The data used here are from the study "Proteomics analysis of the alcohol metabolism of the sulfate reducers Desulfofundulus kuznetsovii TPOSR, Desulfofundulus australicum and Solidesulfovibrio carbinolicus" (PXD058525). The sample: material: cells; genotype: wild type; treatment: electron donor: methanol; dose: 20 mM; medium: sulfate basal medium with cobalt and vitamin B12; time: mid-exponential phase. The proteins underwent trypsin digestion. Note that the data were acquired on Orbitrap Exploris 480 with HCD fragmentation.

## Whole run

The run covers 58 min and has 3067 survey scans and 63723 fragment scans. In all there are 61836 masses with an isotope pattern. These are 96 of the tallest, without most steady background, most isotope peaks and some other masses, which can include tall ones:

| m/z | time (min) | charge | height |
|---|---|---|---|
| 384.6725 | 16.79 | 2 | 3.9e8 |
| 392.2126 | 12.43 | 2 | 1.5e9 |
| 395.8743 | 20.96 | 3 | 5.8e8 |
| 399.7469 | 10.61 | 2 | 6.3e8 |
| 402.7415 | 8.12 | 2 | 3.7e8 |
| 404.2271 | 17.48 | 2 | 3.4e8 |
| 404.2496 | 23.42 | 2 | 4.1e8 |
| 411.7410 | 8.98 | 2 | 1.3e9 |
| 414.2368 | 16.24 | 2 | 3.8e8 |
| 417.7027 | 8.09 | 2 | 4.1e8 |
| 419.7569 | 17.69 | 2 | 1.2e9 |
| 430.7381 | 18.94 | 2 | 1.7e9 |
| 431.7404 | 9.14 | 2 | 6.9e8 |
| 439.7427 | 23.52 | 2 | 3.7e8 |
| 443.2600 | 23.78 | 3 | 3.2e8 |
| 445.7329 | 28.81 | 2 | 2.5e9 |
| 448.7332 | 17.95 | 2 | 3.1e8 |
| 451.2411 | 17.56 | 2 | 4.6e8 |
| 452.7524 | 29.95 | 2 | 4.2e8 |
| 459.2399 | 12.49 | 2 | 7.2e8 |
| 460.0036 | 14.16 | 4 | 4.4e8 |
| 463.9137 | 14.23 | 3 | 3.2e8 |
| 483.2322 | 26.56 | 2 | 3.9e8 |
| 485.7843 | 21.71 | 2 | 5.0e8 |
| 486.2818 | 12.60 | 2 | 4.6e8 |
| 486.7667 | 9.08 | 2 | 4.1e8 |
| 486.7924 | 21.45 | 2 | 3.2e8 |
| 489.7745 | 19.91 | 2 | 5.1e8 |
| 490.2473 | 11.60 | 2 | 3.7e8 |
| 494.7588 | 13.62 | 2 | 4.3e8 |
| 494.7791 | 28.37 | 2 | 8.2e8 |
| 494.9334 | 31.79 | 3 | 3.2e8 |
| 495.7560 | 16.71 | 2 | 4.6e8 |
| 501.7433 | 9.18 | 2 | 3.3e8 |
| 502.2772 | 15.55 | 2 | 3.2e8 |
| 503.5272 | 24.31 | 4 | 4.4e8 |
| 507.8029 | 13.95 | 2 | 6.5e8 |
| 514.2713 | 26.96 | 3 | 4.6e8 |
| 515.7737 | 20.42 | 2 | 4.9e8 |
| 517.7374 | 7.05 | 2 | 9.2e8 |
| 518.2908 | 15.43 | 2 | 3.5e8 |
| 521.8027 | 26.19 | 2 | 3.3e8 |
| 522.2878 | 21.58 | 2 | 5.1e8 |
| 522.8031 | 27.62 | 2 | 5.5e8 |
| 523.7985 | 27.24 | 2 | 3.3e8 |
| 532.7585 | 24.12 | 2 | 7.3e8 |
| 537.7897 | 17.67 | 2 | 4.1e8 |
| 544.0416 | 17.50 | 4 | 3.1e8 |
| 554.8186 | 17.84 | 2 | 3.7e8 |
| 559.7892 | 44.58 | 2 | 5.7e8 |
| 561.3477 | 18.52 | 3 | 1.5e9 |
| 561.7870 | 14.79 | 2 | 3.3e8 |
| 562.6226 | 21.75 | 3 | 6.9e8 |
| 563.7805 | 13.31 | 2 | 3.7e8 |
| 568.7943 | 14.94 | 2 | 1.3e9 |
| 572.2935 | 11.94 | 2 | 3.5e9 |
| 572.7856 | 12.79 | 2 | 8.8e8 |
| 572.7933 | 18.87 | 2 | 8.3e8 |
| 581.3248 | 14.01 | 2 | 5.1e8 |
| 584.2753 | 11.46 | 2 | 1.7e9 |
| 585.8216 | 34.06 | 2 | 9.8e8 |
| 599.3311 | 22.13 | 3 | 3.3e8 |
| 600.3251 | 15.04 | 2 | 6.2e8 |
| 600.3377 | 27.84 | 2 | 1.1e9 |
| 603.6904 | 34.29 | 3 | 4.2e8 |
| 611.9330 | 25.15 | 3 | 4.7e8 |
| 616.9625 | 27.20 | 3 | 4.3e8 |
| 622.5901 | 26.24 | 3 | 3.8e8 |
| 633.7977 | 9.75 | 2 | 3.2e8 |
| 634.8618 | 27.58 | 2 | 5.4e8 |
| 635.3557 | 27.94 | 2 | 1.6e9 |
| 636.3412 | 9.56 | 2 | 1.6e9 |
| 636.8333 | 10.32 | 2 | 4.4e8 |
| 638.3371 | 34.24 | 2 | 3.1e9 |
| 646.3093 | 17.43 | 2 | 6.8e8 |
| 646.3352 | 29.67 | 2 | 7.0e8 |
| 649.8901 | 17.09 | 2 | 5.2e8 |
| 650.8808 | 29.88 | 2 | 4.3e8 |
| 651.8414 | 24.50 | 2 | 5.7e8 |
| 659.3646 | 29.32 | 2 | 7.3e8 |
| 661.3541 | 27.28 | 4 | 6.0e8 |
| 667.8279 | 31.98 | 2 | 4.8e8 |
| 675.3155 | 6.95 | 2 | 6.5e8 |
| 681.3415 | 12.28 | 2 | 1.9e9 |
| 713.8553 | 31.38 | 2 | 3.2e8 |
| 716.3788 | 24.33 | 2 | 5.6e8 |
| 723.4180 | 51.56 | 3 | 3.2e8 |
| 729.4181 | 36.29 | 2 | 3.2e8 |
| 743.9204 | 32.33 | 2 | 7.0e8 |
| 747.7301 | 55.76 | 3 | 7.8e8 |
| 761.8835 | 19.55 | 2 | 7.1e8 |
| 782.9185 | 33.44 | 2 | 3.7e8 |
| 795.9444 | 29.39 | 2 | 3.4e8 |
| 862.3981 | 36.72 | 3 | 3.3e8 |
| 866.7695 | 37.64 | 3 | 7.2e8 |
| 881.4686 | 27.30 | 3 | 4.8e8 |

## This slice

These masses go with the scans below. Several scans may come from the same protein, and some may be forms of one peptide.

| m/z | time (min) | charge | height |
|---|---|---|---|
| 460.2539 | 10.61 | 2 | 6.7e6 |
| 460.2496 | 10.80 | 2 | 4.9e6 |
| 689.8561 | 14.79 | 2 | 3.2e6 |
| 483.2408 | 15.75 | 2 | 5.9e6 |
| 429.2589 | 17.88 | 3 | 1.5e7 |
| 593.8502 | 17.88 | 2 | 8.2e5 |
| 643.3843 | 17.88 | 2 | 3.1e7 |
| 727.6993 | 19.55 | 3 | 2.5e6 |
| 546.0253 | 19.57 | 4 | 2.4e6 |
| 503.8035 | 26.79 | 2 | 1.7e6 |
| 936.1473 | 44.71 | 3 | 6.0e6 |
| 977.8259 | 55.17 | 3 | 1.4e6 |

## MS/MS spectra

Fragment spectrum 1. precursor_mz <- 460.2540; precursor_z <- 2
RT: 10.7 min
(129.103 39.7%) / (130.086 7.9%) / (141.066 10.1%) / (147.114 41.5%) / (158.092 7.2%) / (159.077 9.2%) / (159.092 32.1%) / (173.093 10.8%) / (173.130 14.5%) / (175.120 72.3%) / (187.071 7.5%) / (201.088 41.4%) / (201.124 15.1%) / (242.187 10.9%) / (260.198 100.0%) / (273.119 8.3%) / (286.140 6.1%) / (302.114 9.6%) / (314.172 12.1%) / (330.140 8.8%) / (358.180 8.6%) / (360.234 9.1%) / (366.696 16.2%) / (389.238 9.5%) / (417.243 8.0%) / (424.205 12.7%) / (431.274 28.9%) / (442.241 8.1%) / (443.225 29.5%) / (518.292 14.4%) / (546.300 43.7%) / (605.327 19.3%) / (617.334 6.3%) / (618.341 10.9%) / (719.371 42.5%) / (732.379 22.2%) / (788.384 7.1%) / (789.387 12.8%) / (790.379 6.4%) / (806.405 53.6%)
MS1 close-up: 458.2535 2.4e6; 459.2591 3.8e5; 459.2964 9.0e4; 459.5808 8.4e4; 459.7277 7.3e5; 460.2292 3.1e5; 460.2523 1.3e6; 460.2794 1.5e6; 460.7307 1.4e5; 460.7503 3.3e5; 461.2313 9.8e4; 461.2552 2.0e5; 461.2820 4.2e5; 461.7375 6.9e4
Top candidate: LSNSTIER
Est. probability: 0.90
Runners-up: nothing close
Assigned peaks: y1-NH3 158.092 | a2 173.130 | y1 175.120 | b2 201.124 | y3 417.243 | y4 518.292 | y5 605.327 | y6 719.371 | y7 806.405
Likely also present: ADWDAGKR, charge 2, m/z 459.73; its peaks: b2 187.071 | y3 360.234 | y4 431.274 | y5 546.300 | y6 732.379

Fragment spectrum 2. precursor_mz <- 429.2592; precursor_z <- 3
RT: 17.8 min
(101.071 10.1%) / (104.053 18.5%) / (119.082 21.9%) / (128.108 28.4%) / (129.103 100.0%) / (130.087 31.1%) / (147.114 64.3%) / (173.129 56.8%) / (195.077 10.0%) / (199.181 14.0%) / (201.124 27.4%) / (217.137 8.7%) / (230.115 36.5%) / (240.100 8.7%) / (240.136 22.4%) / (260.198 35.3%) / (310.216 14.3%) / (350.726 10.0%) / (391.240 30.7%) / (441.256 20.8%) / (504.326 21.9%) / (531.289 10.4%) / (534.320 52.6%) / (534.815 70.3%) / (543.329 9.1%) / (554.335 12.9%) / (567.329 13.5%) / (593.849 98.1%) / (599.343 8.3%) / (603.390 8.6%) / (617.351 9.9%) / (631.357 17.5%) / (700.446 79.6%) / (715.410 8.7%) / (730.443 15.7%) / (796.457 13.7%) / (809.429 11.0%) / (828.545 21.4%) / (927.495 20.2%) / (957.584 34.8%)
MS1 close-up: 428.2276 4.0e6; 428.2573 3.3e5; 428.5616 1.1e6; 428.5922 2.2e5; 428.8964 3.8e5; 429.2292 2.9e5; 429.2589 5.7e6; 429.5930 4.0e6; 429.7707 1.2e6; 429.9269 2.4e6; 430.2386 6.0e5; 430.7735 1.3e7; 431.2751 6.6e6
Top candidate: VTQEKPVIMIK
Est. probability: 0.99
Runners-up: nothing close
Assigned peaks: immonium Q 101.071 | immonium M 104.053 | y1-H2O 129.103 | y1-NH3 130.087 | y1 147.114 | a2 173.129 | b2 201.124 | internal TQ 230.115 | y2 260.198 | internal PVI 310.216 | y6++ 350.726 | y3 391.240 | internal PVIM 441.256 | y4 504.326 | y9-H2O++ 534.320 | y9-NH3++ 534.815 | y9++ 543.329 | y10++ 593.849 | y5 603.390 | y6 700.446 | y7 828.545 | y8 957.584

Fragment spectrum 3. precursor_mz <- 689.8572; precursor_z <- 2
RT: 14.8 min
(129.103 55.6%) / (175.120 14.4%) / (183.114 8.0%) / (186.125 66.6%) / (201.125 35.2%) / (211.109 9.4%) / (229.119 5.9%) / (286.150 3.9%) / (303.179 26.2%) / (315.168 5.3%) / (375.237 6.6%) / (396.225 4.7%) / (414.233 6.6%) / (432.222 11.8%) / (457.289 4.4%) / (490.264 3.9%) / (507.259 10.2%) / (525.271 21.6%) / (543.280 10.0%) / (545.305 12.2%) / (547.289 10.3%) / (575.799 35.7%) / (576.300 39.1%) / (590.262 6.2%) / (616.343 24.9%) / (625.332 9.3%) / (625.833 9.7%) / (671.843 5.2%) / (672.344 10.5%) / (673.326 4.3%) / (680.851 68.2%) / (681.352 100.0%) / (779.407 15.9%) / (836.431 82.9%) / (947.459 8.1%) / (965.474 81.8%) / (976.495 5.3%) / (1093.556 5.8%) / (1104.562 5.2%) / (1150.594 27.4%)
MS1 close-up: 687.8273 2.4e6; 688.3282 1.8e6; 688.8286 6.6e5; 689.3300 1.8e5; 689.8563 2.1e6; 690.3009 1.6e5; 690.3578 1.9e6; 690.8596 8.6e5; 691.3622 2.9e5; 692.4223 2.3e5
Top candidate: EVGKEGYALEQR
Est. probability: 0.99
Runners-up: nothing close
Assigned peaks: y1 175.120 | internal GK 186.125 | a2 201.125 | b2-H2O 211.109 | b2 229.119 | y2-NH3 286.150 | y2 303.179 | internal GKE 315.168 | b4-H2O 396.225 | b4 414.233 | y3 432.222 | b5-H2O 525.271 | b5 543.280 | y4 545.305 | y9++ 547.289 | y10++ 575.799 | y10++ isotope 576.300 | y5 616.343 | y11++ 625.332 | y11++ isotope 625.833 | prec-H2O++ 680.851 | prec-H2O++ isotope 681.352 | y6 779.407 | y7 836.431 | y8-H2O 947.459 | y8 965.474 | y10 1150.594

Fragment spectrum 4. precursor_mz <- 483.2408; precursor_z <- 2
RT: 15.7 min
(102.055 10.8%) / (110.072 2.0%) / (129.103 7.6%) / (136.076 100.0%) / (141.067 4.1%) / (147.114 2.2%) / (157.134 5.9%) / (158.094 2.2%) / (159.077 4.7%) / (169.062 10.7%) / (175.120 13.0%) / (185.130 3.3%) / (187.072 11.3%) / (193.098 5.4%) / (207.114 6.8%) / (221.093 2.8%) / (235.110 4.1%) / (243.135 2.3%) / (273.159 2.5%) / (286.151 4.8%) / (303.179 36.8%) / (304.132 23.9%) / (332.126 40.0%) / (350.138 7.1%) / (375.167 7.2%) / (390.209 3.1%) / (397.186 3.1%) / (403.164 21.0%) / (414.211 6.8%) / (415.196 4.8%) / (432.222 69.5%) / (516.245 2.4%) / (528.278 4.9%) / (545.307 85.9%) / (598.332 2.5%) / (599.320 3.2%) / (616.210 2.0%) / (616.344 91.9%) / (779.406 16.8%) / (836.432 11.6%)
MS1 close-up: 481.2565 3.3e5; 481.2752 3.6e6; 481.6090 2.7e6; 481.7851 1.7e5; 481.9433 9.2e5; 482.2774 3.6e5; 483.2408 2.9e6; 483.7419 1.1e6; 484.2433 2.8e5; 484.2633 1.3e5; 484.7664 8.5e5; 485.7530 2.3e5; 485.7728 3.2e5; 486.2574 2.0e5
Relative to scan 3, the neutral mass is about 413.23 Da lighter. The peaks in common include scan 3's y1, y2, y3, y4, y5, y6 and y7.
Top candidate: EGYALEQR
Est. probability: 0.99
Runners-up: nothing close
Assigned peaks: a1 102.055 | immonium Y 136.076 | internal AL-CO 157.134 | y1-NH3 158.094 | a2 159.077 | b2-H2O 169.062 | y1 175.120 | internal AL 185.130 | b2 187.072 | internal GY-CO 193.098 | internal YA-CO 207.114 | internal GY 221.093 | internal YA 235.110 | internal LE 243.135 | y4++ 273.159 | y2-NH3 286.151 | y2 303.179 | b3-H2O 332.126 | b3 350.138 | y6++ 390.209 | b4-H2O 403.164 | y3-H2O 414.211 | y3-NH3 415.196 | y3 432.222 | b5-H2O 516.245 | y4-NH3 528.278 | y4 545.307 | y5-H2O 598.332 | y5-NH3 599.320 | y5 616.344 | y6 779.406 | y7 836.432

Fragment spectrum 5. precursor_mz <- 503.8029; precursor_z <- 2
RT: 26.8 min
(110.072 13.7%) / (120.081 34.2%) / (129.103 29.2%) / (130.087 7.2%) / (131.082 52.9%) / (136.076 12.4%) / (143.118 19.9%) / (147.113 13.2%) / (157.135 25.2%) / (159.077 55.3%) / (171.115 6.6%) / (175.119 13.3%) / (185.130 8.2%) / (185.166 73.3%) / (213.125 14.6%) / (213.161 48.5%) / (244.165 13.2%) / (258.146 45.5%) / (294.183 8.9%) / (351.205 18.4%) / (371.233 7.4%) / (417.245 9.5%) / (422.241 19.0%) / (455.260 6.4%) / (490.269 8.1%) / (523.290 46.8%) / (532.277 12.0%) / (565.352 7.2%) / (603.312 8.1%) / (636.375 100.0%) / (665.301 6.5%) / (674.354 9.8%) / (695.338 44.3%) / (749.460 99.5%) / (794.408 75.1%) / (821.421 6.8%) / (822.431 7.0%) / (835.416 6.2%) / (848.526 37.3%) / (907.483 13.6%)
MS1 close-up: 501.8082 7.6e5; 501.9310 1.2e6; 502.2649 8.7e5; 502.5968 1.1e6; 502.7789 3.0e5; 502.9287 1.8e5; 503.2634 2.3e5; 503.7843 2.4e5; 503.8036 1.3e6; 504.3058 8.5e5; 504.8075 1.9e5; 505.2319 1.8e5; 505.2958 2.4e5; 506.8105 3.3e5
Top candidate: SAVIITAGFK
Est. probability: 0.99
Runners-up: nothing close
Assigned peaks: immonium F 120.081 | y1-H2O 129.103 | y1-NH3 130.087 | a2 131.082 | internal AV-CO 143.118 | y1 147.113 | b2 159.077 | internal AV 171.115 | internal VI-CO 185.166 | internal VI 213.161 | b3 258.146 | y2 294.183 | y3 351.205 | b4 371.233 | y4 422.241 | y5 523.290 | y6 636.375 | y7 749.460 | y8 848.526
Likely also present: ALFAEVAER, charge 2, m/z 503.27; its peaks: y1 175.119 | b2 185.130 | b5 532.277 | y5 603.312 | y6 674.354 | y7 821.421

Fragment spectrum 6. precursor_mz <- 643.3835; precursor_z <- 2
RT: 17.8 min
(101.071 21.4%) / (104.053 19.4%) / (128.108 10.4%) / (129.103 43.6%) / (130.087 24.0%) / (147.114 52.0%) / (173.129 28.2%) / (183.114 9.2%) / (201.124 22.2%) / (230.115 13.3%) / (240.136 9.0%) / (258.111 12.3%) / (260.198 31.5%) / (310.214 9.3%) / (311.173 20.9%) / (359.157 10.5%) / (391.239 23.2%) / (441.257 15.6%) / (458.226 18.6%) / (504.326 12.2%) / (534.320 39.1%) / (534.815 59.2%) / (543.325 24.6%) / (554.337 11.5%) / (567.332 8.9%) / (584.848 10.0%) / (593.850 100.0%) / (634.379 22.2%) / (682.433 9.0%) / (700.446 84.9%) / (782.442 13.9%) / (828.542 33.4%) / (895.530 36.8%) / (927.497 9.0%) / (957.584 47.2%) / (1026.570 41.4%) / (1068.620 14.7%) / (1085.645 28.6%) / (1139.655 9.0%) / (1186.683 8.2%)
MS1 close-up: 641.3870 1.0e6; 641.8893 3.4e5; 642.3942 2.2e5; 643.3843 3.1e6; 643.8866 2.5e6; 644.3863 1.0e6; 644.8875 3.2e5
The same neutral mass as scan 2, at another charge and at about the same time. Shared peaks include scan 2's y2, y3, y4, y6, y7, y8, y9++ and y10++.
Top candidate: VTQEKPVIMIK
Est. probability: 0.99
Runners-up: nothing close
Assigned peaks: immonium Q 101.071 | immonium M 104.053 | y1-H2O 129.103 | y1-NH3 130.087 | y1 147.114 | a2 173.129 | b2-H2O 183.114 | b2 201.124 | internal TQ 230.115 | internal QE 258.111 | y2 260.198 | internal PVI 310.214 | b3-H2O 311.173 | internal TQE 359.157 | y3 391.239 | internal PVIM 441.257 | b4 458.226 | y4 504.326 | y9-H2O++ 534.320 | y9-NH3++ 534.815 | y9++ 543.325 | internal PVIMI 554.337 | y10-H2O++ 584.848 | y10++ 593.850 | prec-H2O++ 634.379 | y6 700.446 | b7 782.442 | y7 828.542 | b8 895.530 | y8 957.584 | b9 1026.570 | y9-NH3 1068.620 | y9 1085.645 | b10 1139.655 | y10 1186.683

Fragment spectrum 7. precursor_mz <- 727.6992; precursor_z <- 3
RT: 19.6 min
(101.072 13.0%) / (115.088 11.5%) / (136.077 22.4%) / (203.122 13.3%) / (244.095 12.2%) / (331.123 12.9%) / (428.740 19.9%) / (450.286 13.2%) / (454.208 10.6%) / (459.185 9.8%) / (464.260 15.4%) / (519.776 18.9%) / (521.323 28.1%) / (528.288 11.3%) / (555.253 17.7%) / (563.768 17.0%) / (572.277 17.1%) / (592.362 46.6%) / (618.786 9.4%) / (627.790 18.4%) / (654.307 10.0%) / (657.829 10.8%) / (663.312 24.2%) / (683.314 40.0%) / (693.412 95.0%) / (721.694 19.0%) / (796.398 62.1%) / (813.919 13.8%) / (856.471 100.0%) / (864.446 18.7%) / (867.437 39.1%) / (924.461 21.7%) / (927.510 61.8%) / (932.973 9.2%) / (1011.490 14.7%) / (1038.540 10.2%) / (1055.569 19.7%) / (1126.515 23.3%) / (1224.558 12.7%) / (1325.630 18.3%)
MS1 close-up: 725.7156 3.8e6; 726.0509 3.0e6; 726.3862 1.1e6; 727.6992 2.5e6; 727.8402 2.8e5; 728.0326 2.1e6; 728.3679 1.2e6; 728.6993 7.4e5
Top candidate: AASSHTGAIAGSDQAYTAAFRK
Est. probability: 0.99
Runners-up: nothing close
Assigned peaks: immonium Q 101.072 | a2 115.088 | immonium Y 136.077 | internal DQ 244.095 | y7++ 428.740 | y3 450.286 | b5 454.208 | y8++ 464.260 | y9-NH3++ 519.776 | y4 521.323 | y9++ 528.288 | b6 555.253 | b13++ 563.768 | y5 592.362 | b14-H2O++ 618.786 | b14++ 627.790 | b15-H2O++ 654.307 | y12++ 657.829 | b15++ 663.312 | b8 683.314 | y6 693.412 | prec-H2O+++ 721.694 | b9 796.398 | y16++ 813.919 | y7 856.471 | y17++ 864.446 | b10 867.437 | b11 924.461 | y8 927.510 | y18++ 932.973 | b12 1011.490 | y9-NH3 1038.540 | y9 1055.569 | b13 1126.515 | b15 1325.630

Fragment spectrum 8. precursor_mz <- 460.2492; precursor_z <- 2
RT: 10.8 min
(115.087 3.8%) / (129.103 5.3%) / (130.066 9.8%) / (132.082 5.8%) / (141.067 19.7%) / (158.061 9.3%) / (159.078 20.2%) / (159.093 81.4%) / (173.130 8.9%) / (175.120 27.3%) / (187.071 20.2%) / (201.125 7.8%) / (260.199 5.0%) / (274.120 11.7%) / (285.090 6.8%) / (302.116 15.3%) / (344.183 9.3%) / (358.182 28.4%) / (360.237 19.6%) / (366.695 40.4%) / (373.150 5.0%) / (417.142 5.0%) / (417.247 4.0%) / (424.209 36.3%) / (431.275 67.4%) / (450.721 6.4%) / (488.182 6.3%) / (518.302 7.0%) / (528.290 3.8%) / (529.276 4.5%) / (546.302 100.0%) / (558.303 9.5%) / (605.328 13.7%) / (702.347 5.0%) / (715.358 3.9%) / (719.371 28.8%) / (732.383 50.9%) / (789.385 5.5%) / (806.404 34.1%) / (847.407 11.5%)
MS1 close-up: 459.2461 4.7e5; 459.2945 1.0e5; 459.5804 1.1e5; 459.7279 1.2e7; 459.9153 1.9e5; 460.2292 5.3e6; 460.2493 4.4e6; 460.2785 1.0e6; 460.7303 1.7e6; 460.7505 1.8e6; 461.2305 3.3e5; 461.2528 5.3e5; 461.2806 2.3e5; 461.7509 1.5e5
Same precursor as scan 1 and at about the same time. Recurring here: that scan's b2, y1, y3, y5, y6 and y7.
Top candidate: LSNSTIER
Est. probability: 0.99
Runners-up: nothing close
Assigned peaks: a2 173.130 | y1 175.120 | b2 201.125 | y3 417.247 | y5 605.328 | y6-NH3 702.347 | y6 719.371 | y7 806.404
Likely also present: ADWDAGKR, charge 2, m/z 459.73; its peaks: b2 187.071 | y3 360.237 | b3 373.150 | y4 431.275 | b4 488.182 | y5 546.302 | y6 732.383 | y7 847.407

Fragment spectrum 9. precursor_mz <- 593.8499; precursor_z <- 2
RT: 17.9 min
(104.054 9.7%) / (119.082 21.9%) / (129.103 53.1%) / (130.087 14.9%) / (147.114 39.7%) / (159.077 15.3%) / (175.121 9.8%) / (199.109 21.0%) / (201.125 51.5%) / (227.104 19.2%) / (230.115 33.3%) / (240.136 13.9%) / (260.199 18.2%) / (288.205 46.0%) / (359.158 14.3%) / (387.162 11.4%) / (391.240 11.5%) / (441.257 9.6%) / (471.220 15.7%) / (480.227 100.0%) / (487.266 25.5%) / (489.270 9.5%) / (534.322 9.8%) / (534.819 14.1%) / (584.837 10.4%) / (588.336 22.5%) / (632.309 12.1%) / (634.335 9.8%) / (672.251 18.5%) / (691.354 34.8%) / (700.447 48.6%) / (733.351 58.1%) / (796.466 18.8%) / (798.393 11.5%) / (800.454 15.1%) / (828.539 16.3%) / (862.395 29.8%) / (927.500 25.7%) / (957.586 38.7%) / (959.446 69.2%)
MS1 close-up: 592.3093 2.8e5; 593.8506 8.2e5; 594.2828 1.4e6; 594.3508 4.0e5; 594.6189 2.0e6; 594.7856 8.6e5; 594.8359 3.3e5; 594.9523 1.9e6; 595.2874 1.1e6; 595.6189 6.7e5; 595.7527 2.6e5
Compared with scan 6, this peptide measures about 99.07 Da lighter. The two peak together, so the shorter may have broken off the longer in the ion source. Shared peaks include scan 6's y1, y2, y3, y6, y7 and y8. Moved by the same mass: scan 6's b4 to 359.158 (b3 here), b8 to 796.466 (b7 here), b9 to 927.500 (b8 here).
Top candidate: TQEKPVIMIK
Est. probability: 0.99
Runners-up: nothing close
Assigned peaks: immonium M 104.054 | y1-H2O 129.103 | y1-NH3 130.087 | y1 147.114 | b2 230.115 | y2 260.199 | b3 359.158 | y3 391.240 | internal PVIM 441.257 | y9-H2O++ 534.322 | y6 700.447 | b7 796.466 | y7 828.539 | b8 927.500 | y8 957.586

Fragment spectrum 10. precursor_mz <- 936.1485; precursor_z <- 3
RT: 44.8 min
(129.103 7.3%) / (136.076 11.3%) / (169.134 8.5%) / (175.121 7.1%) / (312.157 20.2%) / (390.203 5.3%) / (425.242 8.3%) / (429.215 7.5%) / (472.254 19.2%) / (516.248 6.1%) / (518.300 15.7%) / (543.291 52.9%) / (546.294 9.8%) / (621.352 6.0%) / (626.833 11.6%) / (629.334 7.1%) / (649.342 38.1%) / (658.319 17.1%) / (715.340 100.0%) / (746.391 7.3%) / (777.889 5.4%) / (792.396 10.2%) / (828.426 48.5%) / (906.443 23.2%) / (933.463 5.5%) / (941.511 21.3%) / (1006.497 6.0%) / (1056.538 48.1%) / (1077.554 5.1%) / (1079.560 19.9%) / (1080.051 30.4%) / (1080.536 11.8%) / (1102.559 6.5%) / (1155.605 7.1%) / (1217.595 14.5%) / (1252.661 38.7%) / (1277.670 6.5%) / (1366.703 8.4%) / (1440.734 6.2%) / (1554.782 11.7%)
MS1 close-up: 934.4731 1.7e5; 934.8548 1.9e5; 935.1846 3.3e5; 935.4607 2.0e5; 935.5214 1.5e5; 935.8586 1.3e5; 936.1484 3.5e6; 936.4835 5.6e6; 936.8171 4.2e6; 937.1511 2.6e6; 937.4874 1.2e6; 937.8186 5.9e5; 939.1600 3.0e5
Top candidate: MKEFLPPYASLYNPVDLIGDAPAER
Est. probability: 0.99
Runners-up: nothing close
Assigned peaks: immonium Y 136.076 | y1 175.121 | internal PVD 312.157 | internal EFL 390.203 | internal PVDL 425.242 | internal PPYA 429.215 | y4 472.254 | internal PPYAS 516.248 | internal KEFL 518.300 | y5 543.291 | y12++ 626.833 | internal PPYASL 629.334 | b5 649.342 | y6 658.319 | y7 715.340 | b6 746.391 | b13++ 777.889 | y8 828.426 | b16++ 933.463 | y9 941.511 | y10 1056.538 | b9 1077.554 | y20++ 1079.560 | y11 1155.605 | y12 1252.661 | b11 1277.670 | y13 1366.703 | b12 1440.734 | b13 1554.782

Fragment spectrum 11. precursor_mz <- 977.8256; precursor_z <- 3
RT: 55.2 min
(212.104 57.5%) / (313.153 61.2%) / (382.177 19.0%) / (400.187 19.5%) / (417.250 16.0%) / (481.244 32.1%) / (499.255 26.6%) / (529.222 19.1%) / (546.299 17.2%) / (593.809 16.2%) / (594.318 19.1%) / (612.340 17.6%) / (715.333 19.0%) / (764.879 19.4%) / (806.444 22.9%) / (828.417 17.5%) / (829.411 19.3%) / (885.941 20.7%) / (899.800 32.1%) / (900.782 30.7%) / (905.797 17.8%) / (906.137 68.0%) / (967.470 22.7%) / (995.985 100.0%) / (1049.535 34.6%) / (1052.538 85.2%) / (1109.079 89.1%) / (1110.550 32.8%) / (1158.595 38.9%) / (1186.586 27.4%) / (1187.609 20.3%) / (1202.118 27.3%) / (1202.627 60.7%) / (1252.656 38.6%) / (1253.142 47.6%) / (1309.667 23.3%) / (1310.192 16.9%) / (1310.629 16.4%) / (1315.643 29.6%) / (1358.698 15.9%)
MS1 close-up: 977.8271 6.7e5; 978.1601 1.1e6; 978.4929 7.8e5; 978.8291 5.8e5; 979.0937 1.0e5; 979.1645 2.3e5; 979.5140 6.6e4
Top candidate: TDPNTSVILGYIENVEHGADFIEQAAK
Est. probability: 0.99
Runners-up: nothing close
Assigned peaks: internal PN 212.104 | internal PNT 313.153 | internal PNTS 400.187 | y4 417.250 | internal PNTSV 499.255 | b5 529.222 | y5 546.299 | y11++ 593.809 | internal PNTSVI 612.340 | b7 715.333 | y14++ 764.879 | y7 806.444 | b8 828.417 | y15++ 829.411 | y16++ 885.941 | y25+++ 905.797 | y17++ 967.470 | y18++ 995.985 | y10 1049.535 | y19++ 1052.538 | y20++ 1109.079 | y21++ 1158.595 | y11 1186.586 | y22++ 1202.118 | y22++ isotope 1202.627 | y23++ 1252.656 | y24++ 1309.667 | y12 1315.643

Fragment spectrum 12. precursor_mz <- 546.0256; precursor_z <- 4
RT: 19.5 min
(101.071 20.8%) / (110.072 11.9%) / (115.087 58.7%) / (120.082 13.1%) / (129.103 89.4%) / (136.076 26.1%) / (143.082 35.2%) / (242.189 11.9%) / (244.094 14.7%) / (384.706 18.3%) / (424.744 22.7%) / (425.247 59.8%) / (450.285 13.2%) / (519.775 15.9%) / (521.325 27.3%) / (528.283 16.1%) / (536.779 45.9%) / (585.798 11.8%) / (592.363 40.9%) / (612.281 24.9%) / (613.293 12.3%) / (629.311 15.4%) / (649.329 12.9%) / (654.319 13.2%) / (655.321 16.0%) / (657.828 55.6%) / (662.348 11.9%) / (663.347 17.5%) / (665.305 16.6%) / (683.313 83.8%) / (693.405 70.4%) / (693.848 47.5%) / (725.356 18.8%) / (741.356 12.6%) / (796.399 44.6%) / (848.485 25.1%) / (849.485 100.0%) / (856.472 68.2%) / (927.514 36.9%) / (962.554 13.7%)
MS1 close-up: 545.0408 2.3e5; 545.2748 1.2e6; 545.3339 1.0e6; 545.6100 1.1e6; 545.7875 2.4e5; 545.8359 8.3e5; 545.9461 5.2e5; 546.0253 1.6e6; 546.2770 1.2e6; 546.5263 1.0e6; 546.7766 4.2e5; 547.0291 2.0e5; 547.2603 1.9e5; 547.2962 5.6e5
The same neutral mass as scan 7, at another charge and at about the same time. The peaks in common include scan 7's y3, y4, y5, y6, y7, y8, y9++ and y12++.
Top candidate: AASSHTGAIAGSDQAYTAAFRK
Est. probability: 0.99
Runners-up: nothing close
Assigned peaks: immonium Q 101.071 | immonium H 110.072 | a2 115.087 | immonium F 120.082 | y1-H2O 129.103 | immonium Y 136.076 | b2 143.082 | internal DQ 244.094 | y3 450.285 | y9-NH3++ 519.775 | y4 521.325 | y9++ 528.283 | y10++ 585.798 | y5 592.363 | b7 612.281 | y11++ 629.311 | a8 655.321 | y12++ 657.828 | b8-H2O 665.305 | b8 683.313 | y6 693.405 | b9 796.399 | y7 856.472 | y8 927.514

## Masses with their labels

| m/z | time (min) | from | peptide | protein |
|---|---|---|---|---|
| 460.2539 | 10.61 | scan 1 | LSNSTIER | Acyl-CoA synthetase (A0A4P6HLJ4) |
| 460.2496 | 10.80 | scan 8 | LSNSTIER | Acyl-CoA synthetase (A0A4P6HLJ4) |
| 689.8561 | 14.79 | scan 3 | EVGKEGYALEQR | Acyl-CoA synthetase (A0A4P6HLJ4) |
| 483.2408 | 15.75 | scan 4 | EGYALEQR | Acyl-CoA synthetase (A0A4P6HLJ4) |
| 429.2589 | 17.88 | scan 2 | VTQEKPVIMIK | Acyl-CoA synthetase (A0A4P6HLJ4) |
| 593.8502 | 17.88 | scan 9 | TQEKPVIMIK | Acyl-CoA synthetase (A0A4P6HLJ4) |
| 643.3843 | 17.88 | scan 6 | VTQEKPVIMIK | Acyl-CoA synthetase (A0A4P6HLJ4) |
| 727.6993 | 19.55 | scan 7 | AASSHTGAIAGSDQAYTAAFRK | Acyl-CoA synthetase (A0A4P6HLJ4) |
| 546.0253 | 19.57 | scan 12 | AASSHTGAIAGSDQAYTAAFRK | Acyl-CoA synthetase (A0A4P6HLJ4) |
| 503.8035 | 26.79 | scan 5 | SAVIITAGFK | Acyl-CoA synthetase (A0A4P6HLJ4) |
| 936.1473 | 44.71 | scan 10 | MKEFLPPYASLYNPVDLIGDAPAER | Acyl-CoA synthetase (A0A4P6HLJ4) |
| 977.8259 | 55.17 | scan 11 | TDPNTSVILGYIENVEHGADFIEQAAK | Acyl-CoA synthetase (A0A4P6HLJ4) |

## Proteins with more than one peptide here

- Scans 1, 2, 3, 4, 5, 6, 7, 8, 9, 10, 11 and 12: 9 peptides of Acyl-CoA synthetase (C3Y92_09500, A0A4P6HLJ4, Solidesulfovibrio carbinolicus). These scans cover residues 97-118, 206-243, 253-274 and 331-363 of its 701 residues.